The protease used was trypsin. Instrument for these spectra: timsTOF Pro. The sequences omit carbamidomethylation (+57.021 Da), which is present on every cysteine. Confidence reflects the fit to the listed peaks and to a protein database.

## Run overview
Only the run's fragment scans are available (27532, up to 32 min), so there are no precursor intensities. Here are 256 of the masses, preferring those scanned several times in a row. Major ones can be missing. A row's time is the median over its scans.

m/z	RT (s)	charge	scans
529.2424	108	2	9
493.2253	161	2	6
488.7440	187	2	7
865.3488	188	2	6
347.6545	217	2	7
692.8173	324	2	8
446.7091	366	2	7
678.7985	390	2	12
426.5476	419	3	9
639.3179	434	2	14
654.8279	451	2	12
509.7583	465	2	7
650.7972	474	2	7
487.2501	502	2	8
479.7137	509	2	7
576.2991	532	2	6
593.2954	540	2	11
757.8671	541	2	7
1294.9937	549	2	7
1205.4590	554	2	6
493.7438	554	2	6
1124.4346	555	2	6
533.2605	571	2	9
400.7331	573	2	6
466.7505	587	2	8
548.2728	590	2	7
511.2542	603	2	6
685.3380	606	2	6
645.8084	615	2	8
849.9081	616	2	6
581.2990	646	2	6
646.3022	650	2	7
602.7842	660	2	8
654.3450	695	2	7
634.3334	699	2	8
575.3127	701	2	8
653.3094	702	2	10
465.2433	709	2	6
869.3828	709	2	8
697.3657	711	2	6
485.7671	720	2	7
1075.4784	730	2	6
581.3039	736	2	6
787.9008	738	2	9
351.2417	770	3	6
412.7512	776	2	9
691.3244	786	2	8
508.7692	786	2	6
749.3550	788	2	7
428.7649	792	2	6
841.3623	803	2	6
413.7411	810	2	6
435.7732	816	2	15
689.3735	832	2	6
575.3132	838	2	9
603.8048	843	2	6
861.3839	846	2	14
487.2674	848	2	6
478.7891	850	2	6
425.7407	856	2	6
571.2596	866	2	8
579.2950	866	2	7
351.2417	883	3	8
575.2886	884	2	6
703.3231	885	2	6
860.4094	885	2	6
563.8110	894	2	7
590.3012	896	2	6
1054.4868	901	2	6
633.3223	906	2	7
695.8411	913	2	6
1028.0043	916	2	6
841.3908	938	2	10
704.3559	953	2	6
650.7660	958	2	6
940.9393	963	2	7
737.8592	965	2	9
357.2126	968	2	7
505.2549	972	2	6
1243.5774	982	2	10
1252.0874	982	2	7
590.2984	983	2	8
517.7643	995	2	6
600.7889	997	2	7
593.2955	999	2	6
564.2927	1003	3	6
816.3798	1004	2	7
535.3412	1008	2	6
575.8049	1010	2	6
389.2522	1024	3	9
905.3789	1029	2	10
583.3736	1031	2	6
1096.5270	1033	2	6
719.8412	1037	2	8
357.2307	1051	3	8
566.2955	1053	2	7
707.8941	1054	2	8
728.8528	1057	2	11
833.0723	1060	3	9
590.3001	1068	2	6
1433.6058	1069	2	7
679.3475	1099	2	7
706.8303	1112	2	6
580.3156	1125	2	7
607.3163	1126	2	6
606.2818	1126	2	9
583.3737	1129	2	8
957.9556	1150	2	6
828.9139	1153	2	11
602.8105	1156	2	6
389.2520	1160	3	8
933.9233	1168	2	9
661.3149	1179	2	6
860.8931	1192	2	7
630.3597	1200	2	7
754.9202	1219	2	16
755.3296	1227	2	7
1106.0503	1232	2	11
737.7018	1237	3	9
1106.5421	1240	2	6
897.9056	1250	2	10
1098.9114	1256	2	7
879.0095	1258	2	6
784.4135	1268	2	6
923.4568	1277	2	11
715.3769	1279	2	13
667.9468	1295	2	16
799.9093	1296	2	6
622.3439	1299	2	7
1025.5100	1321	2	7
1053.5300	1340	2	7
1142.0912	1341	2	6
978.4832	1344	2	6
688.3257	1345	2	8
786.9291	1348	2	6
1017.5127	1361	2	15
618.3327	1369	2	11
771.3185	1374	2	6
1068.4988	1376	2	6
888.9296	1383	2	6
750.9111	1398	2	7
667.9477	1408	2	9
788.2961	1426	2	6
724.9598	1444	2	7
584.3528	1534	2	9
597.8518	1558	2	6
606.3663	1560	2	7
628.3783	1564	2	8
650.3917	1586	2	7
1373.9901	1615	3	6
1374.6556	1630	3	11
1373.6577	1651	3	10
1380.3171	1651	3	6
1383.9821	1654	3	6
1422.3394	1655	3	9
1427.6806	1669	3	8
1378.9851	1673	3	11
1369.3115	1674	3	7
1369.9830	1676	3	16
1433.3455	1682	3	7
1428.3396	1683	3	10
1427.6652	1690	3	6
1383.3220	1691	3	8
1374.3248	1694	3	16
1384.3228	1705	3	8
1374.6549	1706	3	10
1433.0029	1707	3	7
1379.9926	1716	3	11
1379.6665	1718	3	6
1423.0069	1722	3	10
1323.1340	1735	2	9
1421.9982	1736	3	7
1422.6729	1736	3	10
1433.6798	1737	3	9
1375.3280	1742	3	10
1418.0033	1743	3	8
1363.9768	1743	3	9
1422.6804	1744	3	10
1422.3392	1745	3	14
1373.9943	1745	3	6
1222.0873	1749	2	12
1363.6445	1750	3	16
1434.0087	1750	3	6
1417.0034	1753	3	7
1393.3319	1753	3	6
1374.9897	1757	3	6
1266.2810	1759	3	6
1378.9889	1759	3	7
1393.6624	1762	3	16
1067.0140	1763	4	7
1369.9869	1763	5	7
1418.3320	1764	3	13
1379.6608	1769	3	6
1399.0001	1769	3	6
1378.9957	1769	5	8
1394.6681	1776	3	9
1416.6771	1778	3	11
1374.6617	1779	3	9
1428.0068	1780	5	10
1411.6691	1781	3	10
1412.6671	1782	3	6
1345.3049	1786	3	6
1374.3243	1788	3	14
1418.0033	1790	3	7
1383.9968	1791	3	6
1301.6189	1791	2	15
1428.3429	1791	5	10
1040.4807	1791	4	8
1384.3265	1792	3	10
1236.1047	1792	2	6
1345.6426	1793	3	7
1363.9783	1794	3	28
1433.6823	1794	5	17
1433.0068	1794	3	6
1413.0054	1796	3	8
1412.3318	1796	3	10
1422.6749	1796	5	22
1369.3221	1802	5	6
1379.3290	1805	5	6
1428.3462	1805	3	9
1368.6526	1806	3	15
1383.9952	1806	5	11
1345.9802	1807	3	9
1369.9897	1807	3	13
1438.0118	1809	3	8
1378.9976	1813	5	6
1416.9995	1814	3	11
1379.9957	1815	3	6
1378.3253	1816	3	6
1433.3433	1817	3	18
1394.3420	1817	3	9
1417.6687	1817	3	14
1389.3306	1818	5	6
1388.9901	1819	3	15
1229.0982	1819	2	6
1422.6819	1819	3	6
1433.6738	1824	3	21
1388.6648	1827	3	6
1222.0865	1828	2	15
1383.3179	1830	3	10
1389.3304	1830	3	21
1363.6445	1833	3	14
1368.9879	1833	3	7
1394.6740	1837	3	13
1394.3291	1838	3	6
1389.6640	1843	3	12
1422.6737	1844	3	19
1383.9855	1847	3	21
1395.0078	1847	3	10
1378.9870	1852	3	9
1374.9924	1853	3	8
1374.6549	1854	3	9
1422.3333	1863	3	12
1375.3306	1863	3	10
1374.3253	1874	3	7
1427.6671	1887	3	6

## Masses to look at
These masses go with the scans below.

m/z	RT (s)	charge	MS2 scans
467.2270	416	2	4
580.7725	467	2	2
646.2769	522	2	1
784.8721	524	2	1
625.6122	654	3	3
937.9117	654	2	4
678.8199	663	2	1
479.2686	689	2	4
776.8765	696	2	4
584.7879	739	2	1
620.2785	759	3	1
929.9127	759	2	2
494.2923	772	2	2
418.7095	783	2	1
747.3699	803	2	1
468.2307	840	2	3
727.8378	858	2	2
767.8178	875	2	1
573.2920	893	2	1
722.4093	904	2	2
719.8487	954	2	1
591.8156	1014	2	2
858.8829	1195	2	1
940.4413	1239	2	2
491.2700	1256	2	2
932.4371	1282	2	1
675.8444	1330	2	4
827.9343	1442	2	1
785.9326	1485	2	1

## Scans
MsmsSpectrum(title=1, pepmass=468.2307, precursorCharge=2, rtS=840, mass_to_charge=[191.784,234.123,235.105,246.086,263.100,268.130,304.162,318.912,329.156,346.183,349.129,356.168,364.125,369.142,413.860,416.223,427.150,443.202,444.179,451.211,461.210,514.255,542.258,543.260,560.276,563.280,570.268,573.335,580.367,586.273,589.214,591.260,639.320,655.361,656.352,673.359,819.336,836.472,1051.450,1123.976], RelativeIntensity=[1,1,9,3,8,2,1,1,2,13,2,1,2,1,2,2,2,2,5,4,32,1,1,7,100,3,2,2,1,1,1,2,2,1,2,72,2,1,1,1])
Peaks accounted for:
235.105,a2
263.100,b2
329.156,y3-17
346.183,y3
443.202,y4-18
444.179,y4-17
461.210,y4
542.258,y5-18
543.260,y5-17
560.276,y5
655.361,y6-18
673.359,y6
Hits:
  DFIVDGNR - almost certain

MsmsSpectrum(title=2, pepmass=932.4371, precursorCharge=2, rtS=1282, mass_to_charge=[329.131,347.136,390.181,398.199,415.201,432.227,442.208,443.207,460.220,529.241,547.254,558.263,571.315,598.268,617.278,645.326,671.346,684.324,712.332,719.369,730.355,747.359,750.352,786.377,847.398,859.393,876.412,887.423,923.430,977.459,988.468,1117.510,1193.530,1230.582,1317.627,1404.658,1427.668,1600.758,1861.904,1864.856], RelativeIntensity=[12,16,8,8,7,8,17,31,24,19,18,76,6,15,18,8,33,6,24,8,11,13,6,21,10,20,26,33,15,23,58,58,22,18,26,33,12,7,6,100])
Peaks accounted for:
329.131,b3-18
347.136,b3
390.181,y3
432.227,a4
442.208,b4-18
460.220,b4
529.241,b5-18
547.254,b5
558.263,y5
671.346,y6
719.369,a7
747.359,b7
786.377,y7
859.393,b8-17
876.412,b8
887.423,y8
923.430,precursor-18^2
977.459,b9
988.468,y9
1117.510,y10
1193.530,b11
1230.582,y11
1317.627,y12
1404.658,y13
1600.758,y15-18
Hits:
  MNTISSLETTDLPAAYH - almost certain

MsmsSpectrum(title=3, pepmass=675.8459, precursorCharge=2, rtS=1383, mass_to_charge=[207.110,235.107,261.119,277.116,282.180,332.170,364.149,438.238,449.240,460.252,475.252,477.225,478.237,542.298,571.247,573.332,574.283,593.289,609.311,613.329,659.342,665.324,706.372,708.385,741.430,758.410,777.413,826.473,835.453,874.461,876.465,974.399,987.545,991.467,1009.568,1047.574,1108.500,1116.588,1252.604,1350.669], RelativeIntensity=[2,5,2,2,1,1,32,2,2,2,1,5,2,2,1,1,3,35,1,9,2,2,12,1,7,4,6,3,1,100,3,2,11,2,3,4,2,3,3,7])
Peaks accounted for:
207.110,a2
235.107,b2
277.116,internal FE
282.180,internal LPA
364.149,b3
460.252,internal PYAK
542.298,internal PALPY
574.283,b5
593.289,y5
613.329,internal PALPYA
706.372,y6
758.410,b7
777.413,y7
874.461,y8
987.545,y9
1116.588,y10
Hits:
  SFELPALPYAKD - almost certain

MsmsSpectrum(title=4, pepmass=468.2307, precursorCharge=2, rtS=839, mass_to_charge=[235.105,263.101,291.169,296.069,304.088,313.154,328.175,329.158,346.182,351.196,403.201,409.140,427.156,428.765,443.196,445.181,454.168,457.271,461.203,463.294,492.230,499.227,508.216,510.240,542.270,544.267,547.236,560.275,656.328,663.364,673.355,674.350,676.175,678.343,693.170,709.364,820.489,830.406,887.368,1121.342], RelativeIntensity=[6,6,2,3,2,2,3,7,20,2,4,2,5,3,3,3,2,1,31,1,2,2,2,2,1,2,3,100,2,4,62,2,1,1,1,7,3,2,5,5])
Same precursor as scan 1 and at about the same time. Recurring here: scan 1's b2, y3, y4, y5 and y6.
Peaks accounted for:
235.105,a2
263.101,b2
328.175,y6-18^2
329.158,y3-17
346.182,y3
443.196,y4-18
461.203,y4
542.270,y5-18
560.275,y5
656.328,y6-17
673.355,y6
Hits:
  DFIVDGNR - almost certain

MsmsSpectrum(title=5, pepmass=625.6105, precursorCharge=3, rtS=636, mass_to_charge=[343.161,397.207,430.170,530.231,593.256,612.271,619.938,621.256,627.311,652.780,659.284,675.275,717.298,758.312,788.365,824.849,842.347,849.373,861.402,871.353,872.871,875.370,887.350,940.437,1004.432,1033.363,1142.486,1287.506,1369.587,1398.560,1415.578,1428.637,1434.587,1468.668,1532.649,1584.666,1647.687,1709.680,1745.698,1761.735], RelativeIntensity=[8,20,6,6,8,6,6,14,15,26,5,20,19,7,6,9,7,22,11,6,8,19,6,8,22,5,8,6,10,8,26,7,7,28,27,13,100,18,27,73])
Peaks accounted for:
343.161,b3
430.170,internal EYH
619.938,precursor-17^3
652.780,y10^2
675.275,y5
717.298,y11^2
788.365,y6
940.437,y8-64
1004.432,y8
1415.578,y11-18
1468.668,y12-64
1532.649,y12
1647.687,y13
1761.735,y14
Hits:
  LNDVEYHESIDEM[Oxidation]KH - almost certain

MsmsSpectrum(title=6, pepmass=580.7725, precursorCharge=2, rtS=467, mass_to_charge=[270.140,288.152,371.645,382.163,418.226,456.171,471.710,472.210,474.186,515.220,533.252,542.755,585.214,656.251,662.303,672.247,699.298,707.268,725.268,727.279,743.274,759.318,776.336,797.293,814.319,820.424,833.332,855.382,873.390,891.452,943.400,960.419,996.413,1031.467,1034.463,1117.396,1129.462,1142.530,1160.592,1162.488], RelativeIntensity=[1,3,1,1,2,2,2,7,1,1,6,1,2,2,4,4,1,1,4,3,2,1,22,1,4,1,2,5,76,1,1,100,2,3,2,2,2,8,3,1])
Peaks accounted for:
270.140,b3-18
288.152,b3
418.226,y4
456.171,internal PNED
471.710,y9-18^2
533.252,y5
585.214,internal PNEDE
656.251,internal PNEDEA
759.318,y7-17
776.336,y7
855.382,y8-18
873.390,y8
943.400,b9
960.419,y9
996.413,b10-18
Hits:
  SISPNEDEAAK - almost certain

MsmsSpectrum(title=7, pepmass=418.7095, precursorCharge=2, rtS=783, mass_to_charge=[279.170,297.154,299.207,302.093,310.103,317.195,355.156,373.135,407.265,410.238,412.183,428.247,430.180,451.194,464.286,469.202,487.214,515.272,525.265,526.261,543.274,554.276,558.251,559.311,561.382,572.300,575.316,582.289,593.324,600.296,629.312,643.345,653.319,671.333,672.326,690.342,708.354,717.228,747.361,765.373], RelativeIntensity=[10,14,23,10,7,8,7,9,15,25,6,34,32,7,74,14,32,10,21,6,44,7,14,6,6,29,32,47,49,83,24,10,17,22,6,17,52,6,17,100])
Peaks accounted for:
279.170,y2
299.207,internal GKL
373.135,b4
407.265,y3
428.247,internal EGKL
464.286,y4
558.251,b6
575.316,y5-18
593.324,y5
653.319,b7-18
671.333,b7
690.342,y6-18
708.354,y6
747.361,y7-18
765.373,y7
Hits:
  AGDEGKLF - almost certain

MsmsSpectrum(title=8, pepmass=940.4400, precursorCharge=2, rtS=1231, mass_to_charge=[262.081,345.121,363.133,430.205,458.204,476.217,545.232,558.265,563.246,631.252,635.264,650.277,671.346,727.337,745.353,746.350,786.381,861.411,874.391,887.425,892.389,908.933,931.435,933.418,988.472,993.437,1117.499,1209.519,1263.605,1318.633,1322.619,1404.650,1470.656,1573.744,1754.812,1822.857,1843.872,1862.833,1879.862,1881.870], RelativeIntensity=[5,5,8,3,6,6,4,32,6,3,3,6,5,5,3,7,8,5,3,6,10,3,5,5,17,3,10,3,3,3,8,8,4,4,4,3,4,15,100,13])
Against scan 2, the neutral mass is about 16.01 Da heavier. Shared peaks include that scan's y5, y6, y7, y8, y9, y10 and y13. Moved by the same mass: that scan's b3 to 363.133, b4 to 476.217, b5 to 563.246, b11 to 1209.519.
Peaks accounted for:
262.081,b2
345.121,b3-18
363.133,b3
458.204,b4-18
476.217,b4
545.232,b5-18
558.265,y5
563.246,b5
650.277,b6
671.346,y6
745.353,b7-18
746.350,b7-17
786.381,y7
874.391,b8-18
887.425,y8
892.389,b8
931.435,precursor-18^2
988.472,y9
993.437,b9
1117.499,y10
1209.519,b11
1322.619,b12
1404.650,y13
1879.862,precursor
Hits:
  M[Oxidation]NTISSLETTDLPAAYH - almost certain

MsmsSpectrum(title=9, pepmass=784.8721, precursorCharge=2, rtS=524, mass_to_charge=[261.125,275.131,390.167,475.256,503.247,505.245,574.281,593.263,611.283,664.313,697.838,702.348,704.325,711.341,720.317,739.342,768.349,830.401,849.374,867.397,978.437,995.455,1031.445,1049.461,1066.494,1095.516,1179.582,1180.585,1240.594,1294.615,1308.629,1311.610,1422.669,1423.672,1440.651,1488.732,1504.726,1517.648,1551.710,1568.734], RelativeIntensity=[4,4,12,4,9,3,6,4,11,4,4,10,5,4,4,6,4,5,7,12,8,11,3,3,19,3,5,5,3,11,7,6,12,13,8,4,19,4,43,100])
Peaks accounted for:
261.125,b2
275.131,y2
390.167,b3
475.256,a4
503.247,b4
574.281,b5
611.283,y5
702.348,b6
739.342,y6
830.401,b7
867.397,y7
978.437,y8-17
995.455,y8
1049.461,y9-17
1066.494,y9
1095.516,b9
1179.582,y10
1180.585,y10 13C
1294.615,b11
1308.629,y11
1422.669,b12
1423.672,b12 13C
1568.734,precursor
Hits:
  LM[Oxidation]EIAQQQHAQQQ - almost certain

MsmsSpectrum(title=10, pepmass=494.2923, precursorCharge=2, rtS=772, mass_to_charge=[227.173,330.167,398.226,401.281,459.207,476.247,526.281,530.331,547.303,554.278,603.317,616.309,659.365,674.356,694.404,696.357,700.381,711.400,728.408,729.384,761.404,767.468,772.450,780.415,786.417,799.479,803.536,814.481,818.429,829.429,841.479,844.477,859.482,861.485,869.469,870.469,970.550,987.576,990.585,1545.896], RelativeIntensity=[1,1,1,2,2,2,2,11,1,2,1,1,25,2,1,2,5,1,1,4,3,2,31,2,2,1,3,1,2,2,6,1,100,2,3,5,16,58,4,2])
Peaks accounted for:
227.173,internal II
398.226,b7-18^2
401.281,y3
459.207,internal SLEE
530.331,y4
659.365,y5
700.381,b6
772.450,y6
841.479,y7-18
859.482,y7
987.576,precursor
Hits:
  KSLEEIIR - almost certain

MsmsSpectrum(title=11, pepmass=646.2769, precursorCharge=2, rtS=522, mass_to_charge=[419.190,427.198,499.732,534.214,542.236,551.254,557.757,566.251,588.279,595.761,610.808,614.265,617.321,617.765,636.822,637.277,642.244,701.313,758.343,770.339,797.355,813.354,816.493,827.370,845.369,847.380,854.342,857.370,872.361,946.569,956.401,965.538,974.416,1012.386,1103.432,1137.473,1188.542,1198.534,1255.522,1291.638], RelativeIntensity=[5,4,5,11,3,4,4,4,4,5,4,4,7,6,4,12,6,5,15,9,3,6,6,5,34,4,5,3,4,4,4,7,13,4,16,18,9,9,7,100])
Peaks accounted for:
534.214,b5
617.765,y13^2
637.277,precursor-18^2
701.313,y8
758.343,y9
827.370,y10-18
845.369,y10
854.342,b9-18
872.361,b9
956.401,y11-18
974.416,y11
1103.432,b12
1137.473,y12
Hits:
  GPYESGSGHSSGLG - almost certain

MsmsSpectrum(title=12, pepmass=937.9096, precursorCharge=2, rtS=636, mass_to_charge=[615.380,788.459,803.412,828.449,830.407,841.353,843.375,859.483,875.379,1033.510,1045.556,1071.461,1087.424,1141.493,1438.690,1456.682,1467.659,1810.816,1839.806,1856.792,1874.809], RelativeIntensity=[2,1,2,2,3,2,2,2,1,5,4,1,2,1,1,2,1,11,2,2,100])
Peaks accounted for:
875.379,y7
1141.493,y9
Hits:
  LNDVEYHESIDEM[Oxidation]KH - about even

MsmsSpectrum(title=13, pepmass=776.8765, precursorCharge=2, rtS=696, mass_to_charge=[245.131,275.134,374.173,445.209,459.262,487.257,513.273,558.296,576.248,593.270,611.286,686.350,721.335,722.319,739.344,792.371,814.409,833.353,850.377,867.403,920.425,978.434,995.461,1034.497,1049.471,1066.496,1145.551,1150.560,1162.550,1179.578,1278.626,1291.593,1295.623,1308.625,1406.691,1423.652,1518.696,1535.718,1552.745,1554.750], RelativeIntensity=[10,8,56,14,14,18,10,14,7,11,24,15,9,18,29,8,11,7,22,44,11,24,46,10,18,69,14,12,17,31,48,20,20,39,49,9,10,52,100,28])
Against scan 9, this peptide measures about 15.99 Da lighter. Shared peaks include that scan's y2, y5, y6, y7, y8, y9, y10 and y11. Moved by the same mass: scan 9's b2 to 245.131, b3 to 374.173, b4 to 487.257, b5 to 558.296, b6 to 686.350.
Peaks accounted for:
245.131,b2
275.134,y2
374.173,b3
445.209,internal MEIA
459.262,a4
487.257,b4
558.296,b5
611.286,y5
686.350,b6
722.319,y6-17
739.344,y6
814.409,b7
850.377,y7-17
867.403,y7
978.434,y8-17
995.461,y8
1049.471,y9-17
1066.496,y9
1150.560,b10
1162.550,y10-17
1179.578,y10
1278.626,b11
1291.593,y11-17
1308.625,y11
1406.691,b12
1552.745,precursor
Hits:
  LMEIAQQQHAQQQ - almost certain

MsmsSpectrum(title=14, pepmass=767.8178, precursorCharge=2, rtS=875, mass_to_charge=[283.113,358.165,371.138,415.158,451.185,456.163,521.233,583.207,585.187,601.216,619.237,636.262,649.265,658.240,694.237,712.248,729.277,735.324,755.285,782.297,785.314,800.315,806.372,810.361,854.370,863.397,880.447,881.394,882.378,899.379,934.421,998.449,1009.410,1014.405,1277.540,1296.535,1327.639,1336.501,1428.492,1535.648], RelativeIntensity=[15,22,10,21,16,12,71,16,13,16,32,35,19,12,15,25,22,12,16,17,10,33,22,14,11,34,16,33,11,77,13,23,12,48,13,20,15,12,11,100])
Peaks accounted for:
415.158,b5
521.233,y5
583.207,b7-18
601.216,b7
619.237,y6-17
636.262,y6
658.240,b8
712.248,b9-17
729.277,b9
735.324,y7
782.297,b10-18
800.315,b10
806.372,y8
899.379,b11
934.421,y10
1014.405,b12
1296.535,b15
Hits:
  GGDNAGEGAAVDPNAGY - almost certain

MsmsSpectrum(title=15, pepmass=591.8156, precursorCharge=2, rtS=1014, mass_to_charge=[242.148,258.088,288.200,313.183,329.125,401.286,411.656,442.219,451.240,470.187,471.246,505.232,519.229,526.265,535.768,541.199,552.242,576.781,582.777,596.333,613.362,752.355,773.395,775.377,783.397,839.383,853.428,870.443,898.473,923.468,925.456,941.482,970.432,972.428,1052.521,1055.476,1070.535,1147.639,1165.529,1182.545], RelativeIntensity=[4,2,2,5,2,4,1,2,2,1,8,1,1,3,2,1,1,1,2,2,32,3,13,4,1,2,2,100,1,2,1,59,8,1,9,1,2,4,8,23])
Peaks accounted for:
242.148,b2
258.088,internal PC
288.200,y2
313.183,b3
329.125,internal APC
401.286,y3
471.246,y8^2
526.265,y9-18^2
596.333,y5-17
613.362,y5
773.395,y6
853.428,y7-17
870.443,y7
923.468,y8-18
941.482,y8
1052.521,y9-17
Hits:
  LQAPCPDIIR - almost certain

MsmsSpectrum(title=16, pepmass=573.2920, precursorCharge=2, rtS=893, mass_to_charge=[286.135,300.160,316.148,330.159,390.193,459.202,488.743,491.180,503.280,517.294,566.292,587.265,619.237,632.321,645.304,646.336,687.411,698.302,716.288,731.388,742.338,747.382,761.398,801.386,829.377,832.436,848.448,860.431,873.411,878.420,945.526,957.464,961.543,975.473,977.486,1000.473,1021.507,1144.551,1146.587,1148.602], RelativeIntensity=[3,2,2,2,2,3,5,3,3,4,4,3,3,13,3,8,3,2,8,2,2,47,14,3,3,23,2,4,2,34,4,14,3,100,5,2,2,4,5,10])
Peaks accounted for:
491.180,internal MTEE
517.294,y4
646.336,y5
716.288,internal PMTEEQ
747.382,y6
878.420,y7
957.464,y8-18
975.473,y8
Hits:
  GLPMTEEQLK - almost certain

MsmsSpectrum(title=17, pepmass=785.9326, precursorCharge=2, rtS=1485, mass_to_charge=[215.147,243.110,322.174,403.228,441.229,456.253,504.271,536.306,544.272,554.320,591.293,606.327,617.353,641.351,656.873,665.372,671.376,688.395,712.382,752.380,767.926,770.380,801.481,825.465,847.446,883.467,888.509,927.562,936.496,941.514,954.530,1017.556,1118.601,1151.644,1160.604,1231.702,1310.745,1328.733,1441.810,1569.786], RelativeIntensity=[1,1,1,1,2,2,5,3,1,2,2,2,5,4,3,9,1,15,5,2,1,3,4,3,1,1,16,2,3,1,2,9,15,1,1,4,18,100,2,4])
Peaks accounted for:
322.174,b3-18
403.228,y3
441.229,internal PLTE
504.271,y4
536.306,b5-18
554.320,b5
617.353,y5
641.351,internal PLTESL
671.376,y6-17
688.395,y6
752.380,b7-18
770.380,b7
801.481,y7
883.467,b8
888.509,y8
936.496,b9-18
954.530,b9
1017.556,y9
1118.601,y10
1231.702,y11
1310.745,y12-18
1328.733,y12
1441.810,y13
Hits:
  ELPLTESLALTIDR - almost certain

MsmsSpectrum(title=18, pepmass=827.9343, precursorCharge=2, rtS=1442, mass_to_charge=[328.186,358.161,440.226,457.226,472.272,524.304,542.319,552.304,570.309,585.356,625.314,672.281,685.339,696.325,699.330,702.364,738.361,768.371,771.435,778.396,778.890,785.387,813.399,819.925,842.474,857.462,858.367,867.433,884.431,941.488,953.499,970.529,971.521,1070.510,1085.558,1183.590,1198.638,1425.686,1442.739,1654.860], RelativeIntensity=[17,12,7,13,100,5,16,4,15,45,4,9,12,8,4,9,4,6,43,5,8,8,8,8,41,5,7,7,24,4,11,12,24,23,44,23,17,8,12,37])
Peaks accounted for:
328.186,b3
358.161,internal LDE
457.226,b4
472.272,y4
542.319,a5
552.304,b5-18
570.309,b5
585.356,y5
685.339,b6
771.435,y6
778.396,y13^2
813.399,b7
842.474,y7
884.431,b8
953.499,y8-17
970.529,y8
1070.510,b9
1085.558,y9
1183.590,b10
1198.638,y10
1425.686,y12-17
1654.860,precursor
Hits:
  VLDELDQAWLPVEK - almost certain

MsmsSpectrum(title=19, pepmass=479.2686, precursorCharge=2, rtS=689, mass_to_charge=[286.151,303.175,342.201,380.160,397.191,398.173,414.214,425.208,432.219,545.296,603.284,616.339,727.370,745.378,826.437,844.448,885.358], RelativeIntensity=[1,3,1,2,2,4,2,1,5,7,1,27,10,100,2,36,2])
Peaks accounted for:
286.151,y2-17
303.175,y2
342.201,b3
414.214,y3-18
432.219,y3
545.296,y4
616.339,y5
727.370,y6-18
745.378,y6
826.437,y7-18
844.448,y7
Hits:
  IVEALEQR - almost certain

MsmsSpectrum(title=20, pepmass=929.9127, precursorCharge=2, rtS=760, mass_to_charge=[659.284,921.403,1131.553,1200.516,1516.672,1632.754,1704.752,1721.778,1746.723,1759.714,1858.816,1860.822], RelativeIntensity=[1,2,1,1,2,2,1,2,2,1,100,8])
Peaks accounted for:
659.284,y5
921.403,precursor-17^2
1516.672,y12
1858.816,precursor
Hits:
  LNDVEYHESIDEMKH - about even

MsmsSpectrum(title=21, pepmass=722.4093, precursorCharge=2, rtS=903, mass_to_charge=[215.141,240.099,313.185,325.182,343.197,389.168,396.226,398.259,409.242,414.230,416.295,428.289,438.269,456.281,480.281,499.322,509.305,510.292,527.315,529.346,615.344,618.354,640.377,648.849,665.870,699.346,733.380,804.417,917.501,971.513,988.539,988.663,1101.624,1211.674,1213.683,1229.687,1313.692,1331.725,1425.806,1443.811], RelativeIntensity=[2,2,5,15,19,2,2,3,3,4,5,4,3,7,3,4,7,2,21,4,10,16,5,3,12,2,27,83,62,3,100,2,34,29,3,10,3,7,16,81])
Peaks accounted for:
215.141,b2
313.185,internal QIA
325.182,b3-18
343.197,b3
414.230,internal TQIA
416.295,y3
438.269,b4-18
456.281,b4
499.322,a5
509.305,b5-18
510.292,b5-17
527.315,b5
615.344,y11^2
618.354,y5
665.870,y12^2
733.380,y6
804.417,y7
917.501,y8
971.513,y9-17
988.539,y9
1101.624,y10
1211.674,y11-18
1229.687,y11
1313.692,y12-17
1443.811,precursor
Hits:
  LTQIAIADSDKLR - almost certain

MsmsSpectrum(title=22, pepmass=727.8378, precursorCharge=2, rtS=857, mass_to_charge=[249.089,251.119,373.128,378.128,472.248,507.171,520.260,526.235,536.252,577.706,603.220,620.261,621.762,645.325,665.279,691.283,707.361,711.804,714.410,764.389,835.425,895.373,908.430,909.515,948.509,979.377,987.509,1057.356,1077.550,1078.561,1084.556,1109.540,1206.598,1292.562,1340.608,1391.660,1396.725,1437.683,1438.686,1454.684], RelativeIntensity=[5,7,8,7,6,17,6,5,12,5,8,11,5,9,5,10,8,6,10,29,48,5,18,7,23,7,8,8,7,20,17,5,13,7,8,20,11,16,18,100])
Peaks accounted for:
249.089,b2
378.128,b3
507.171,b4
620.261,b5
645.325,y12-18^2
691.283,b6
707.361,y6
764.389,y7
835.425,y8
895.373,b8
948.509,y9
1077.550,y10
1206.598,y11
Hits:
  M[Oxidation]TEEIAGFQTSPK - almost certain

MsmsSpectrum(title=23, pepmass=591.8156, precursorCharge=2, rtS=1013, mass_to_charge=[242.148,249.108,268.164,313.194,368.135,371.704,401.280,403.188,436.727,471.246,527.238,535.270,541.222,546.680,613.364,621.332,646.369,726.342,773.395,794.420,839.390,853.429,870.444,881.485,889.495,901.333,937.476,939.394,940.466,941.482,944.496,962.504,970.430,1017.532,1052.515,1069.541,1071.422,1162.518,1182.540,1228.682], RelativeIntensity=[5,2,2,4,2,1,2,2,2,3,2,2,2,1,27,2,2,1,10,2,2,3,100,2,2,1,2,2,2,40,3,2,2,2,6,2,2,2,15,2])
The same precursor as scan 15 and at about the same time. Recurring here: scan 15's b2, y3, y5, y6, y7, y8 and y8^2.
Peaks accounted for:
242.148,b2
401.280,y3
471.246,y8^2
535.270,y9^2
613.364,y5
773.395,y6
853.429,y7-17
870.444,y7
941.482,y8
1052.515,y9-17
1069.541,y9
Hits:
  LQAPCPDIIR - almost certain

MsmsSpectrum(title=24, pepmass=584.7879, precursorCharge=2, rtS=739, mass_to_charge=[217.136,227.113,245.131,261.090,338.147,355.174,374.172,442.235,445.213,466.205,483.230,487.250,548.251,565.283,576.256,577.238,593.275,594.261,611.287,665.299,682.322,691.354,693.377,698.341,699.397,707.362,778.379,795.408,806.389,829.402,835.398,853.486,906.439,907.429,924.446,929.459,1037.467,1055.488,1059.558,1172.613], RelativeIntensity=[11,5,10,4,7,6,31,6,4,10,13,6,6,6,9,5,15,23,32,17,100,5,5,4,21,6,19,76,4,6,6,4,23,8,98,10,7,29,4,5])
Relative to scan 13, the neutral mass is about 384.18 Da lighter. Recurring here: scan 13's b2, b3 and b4. Moved by the same mass: scan 13's y5 to 227.113 (y2 here), y6 to 355.174 (y3 here), y7 to 483.230 (y4 here), y8 to 611.287 (y5 here), y9 to 682.322 (y6 here).
Peaks accounted for:
217.136,a2
227.113,y2
245.131,b2
261.090,internal ME
338.147,y3-17
355.174,y3
374.172,b3
445.213,internal MEIA
466.205,y4-17
483.230,y4
487.250,b4
594.261,y5-17
611.287,y5
665.299,y6-17
682.322,y6
778.379,y7-17
795.408,y7
906.439,y8-18
907.429,y8-17
924.446,y8
1037.467,y9-18
1055.488,y9
Hits:
  LMEIAQQQHA - almost certain

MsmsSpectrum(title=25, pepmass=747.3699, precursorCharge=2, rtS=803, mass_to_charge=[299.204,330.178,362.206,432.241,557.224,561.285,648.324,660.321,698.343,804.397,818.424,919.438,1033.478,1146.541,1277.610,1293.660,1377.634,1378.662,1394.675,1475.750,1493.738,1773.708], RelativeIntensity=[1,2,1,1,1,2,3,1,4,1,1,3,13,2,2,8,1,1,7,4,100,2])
Peaks accounted for:
299.204,y3-18
330.178,b3-18
362.206,internal TFL
432.241,y4
561.285,y5
804.397,y7
818.424,b7
919.438,y8
1033.478,y9
1146.541,y10
1377.634,y12-17
1394.675,y12
1493.738,precursor
Hits:
  VTFLNDKDEDAVK - almost certain

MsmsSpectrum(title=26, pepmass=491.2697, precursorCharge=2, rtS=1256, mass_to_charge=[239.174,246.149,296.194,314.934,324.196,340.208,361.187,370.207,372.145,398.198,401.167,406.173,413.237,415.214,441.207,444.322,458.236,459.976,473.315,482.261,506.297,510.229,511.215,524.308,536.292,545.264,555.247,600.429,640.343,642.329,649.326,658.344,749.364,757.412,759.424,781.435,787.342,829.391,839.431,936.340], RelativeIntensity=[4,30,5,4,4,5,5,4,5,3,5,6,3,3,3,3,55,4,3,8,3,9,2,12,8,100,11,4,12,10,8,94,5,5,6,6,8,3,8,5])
Peaks accounted for:
296.194,a3
324.196,b3
361.187,y3
370.207,y7-18^2
441.207,y4-17
458.236,y4
482.261,precursor-18^2
506.297,b5-18
524.308,b5
545.264,y5
640.343,y6-18
658.344,y6
757.412,y7
Hits:
  [Gln->pyro-Glu]-QLVLSPDAR - almost certain

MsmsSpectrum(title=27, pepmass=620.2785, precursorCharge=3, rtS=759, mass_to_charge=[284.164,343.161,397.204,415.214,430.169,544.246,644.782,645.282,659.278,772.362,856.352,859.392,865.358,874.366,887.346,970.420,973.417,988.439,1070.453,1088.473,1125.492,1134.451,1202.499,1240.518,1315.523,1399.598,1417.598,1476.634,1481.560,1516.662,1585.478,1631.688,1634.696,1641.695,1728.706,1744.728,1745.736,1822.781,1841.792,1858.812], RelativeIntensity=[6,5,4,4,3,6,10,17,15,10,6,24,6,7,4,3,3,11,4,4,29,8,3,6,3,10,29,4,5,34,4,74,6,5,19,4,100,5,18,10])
Compared with scan 5, this peptide measures about 16.00 Da lighter. The peaks in common include that scan's b3. Moved by the same mass, divided by the ion's charge: scan 5's y5 to 659.278, y6 to 772.362, y8 to 988.439, y10^2 to 644.782, y12 to 1516.662.
Peaks accounted for:
343.161,b3
415.214,y3
430.169,internal EYH
544.246,y4
644.782,y10^2
659.278,y5
772.362,y6
859.392,y7
970.420,y8-18
988.439,y8
1125.492,y9
1399.598,y11-18
1417.598,y11
1516.662,y12
1631.688,y13
1728.706,y14-17
1745.736,y14
1858.812,precursor
Hits:
  LNDVEYHESIDEMKH - almost certain

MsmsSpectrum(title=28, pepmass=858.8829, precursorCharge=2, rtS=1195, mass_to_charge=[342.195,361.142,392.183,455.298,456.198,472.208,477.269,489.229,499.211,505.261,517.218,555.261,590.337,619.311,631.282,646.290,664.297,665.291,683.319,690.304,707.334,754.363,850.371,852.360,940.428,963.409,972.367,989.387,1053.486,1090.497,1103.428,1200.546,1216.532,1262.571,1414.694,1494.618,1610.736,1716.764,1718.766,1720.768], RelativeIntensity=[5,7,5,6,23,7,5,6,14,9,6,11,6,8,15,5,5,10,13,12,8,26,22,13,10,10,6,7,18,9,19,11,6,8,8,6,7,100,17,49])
Peaks accounted for:
361.142,b4
456.198,y3
489.229,a6
499.211,b6-18
517.218,b6
555.261,y4
646.290,b7-18
664.297,b7
683.319,y5
707.334,y13^2
754.363,y6
850.371,precursor-17^2
963.409,b10
1053.486,y9
1200.546,y10
1716.764,precursor
Hits:
  SSEGGVFNNAAQVWNH - almost certain

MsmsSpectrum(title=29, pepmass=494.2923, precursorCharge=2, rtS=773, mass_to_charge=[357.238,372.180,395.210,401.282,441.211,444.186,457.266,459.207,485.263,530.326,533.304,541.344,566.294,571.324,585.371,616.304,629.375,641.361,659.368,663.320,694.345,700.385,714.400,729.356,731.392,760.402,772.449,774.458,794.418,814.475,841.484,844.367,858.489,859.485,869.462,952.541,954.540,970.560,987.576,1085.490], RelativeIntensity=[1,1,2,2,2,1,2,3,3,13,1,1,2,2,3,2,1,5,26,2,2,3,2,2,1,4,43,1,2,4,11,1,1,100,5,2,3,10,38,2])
Same precursor as scan 10 and at about the same time. Recurring here: scan 10's b6, y3, y4, y5, y6 and y7.
Peaks accounted for:
401.282,y3
459.207,internal SLEE
530.326,y4
641.361,y5-18
659.368,y5
700.385,b6
772.449,y6
841.484,y7-18
859.485,y7
987.576,precursor
Hits:
  KSLEEIIR - almost certain

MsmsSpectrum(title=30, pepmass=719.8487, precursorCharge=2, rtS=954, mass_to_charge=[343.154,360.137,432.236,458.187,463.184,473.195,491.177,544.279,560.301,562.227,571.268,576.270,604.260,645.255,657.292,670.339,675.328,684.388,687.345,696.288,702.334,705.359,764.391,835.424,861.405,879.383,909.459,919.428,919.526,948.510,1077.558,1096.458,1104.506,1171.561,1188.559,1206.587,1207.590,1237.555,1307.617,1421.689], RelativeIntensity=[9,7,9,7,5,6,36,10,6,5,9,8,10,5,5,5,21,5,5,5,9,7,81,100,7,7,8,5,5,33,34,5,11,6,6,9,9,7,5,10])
Compared with scan 22, the neutral mass is about 15.98 Da lighter. Shared peaks include scan 22's y7, y8, y9, y10 and y11. Moved by the same mass: scan 22's b8 to 879.383.
Peaks accounted for:
360.137,internal TEE
432.236,y4
463.184,a4
491.177,b4
560.301,y5
604.260,b5
657.292,b6-18
764.391,y7
835.424,y8
879.383,b8
948.510,y9
1077.558,y10
1206.587,y11
1207.590,y11 13C
Hits:
  MTEEIAGFQTSPK - highly likely

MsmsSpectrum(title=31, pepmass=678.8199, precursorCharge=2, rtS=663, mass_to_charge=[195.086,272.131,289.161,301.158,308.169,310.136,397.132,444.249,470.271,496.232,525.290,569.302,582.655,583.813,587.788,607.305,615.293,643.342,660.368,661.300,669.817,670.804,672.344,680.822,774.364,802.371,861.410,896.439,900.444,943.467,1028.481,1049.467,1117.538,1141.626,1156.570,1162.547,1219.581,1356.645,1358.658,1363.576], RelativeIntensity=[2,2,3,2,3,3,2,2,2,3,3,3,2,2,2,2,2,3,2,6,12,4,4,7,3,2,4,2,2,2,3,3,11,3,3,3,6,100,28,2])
Peaks accounted for:
195.086,b2
272.131,y2-17
289.161,y2
308.169,b3
496.232,b5
669.817,precursor-18^2
774.364,y6
861.410,y7
1049.467,y9
1162.547,y10
1219.581,y11
Hits:
  HGLGMSDQIENR - almost certain

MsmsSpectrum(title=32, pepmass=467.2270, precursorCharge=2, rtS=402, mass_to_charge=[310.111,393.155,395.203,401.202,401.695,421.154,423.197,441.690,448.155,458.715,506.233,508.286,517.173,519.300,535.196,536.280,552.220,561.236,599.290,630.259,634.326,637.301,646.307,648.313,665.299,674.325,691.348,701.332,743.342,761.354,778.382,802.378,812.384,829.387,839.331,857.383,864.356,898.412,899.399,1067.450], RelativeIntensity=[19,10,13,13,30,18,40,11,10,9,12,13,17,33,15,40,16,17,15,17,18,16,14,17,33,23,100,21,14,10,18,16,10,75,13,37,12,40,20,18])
Peaks accounted for:
310.111,internal GDH
401.202,y7-18^2
401.695,y7-17^2
423.197,internal GDHL
458.715,precursor-17^2
519.300,y4
535.196,b5-17
552.220,b5
634.326,y5
637.301,a6
665.299,b6
691.348,y6
761.354,b7-17
778.382,b7
802.378,y7-17
Hits:
  NQGDHLLH - almost certain

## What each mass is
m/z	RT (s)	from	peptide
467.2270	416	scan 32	NQGDHLLH
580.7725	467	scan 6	SISPNEDEAAK
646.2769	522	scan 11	GPYESGSGHSSGLG
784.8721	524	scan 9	LM[Oxidation]EIAQQQHAQQQ
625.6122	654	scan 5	LNDVEYHESIDEM[Oxidation]KH
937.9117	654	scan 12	LNDVEYHESIDEM[Oxidation]KH (uncertain)
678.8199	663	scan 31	HGLGMSDQIENR
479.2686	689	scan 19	IVEALEQR
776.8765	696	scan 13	LMEIAQQQHAQQQ
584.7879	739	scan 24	LMEIAQQQHA
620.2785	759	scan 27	LNDVEYHESIDEMKH
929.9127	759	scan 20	LNDVEYHESIDEMKH (uncertain)
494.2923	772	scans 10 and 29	KSLEEIIR
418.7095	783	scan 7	AGDEGKLF
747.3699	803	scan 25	VTFLNDKDEDAVK
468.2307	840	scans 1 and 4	DFIVDGNR
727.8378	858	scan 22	M[Oxidation]TEEIAGFQTSPK
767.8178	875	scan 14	GGDNAGEGAAVDPNAGY
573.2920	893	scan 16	GLPMTEEQLK
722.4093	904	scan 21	LTQIAIADSDKLR
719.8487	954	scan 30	MTEEIAGFQTSPK
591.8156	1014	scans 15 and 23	LQAPCPDIIR
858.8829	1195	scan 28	SSEGGVFNNAAQVWNH
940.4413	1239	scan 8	M[Oxidation]NTISSLETTDLPAAYH
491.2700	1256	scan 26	[Gln->pyro-Glu]-QLVLSPDAR
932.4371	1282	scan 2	MNTISSLETTDLPAAYH
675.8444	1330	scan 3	SFELPALPYAKD
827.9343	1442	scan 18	VLDELDQAWLPVEK
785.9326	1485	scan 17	ELPLTESLALTIDR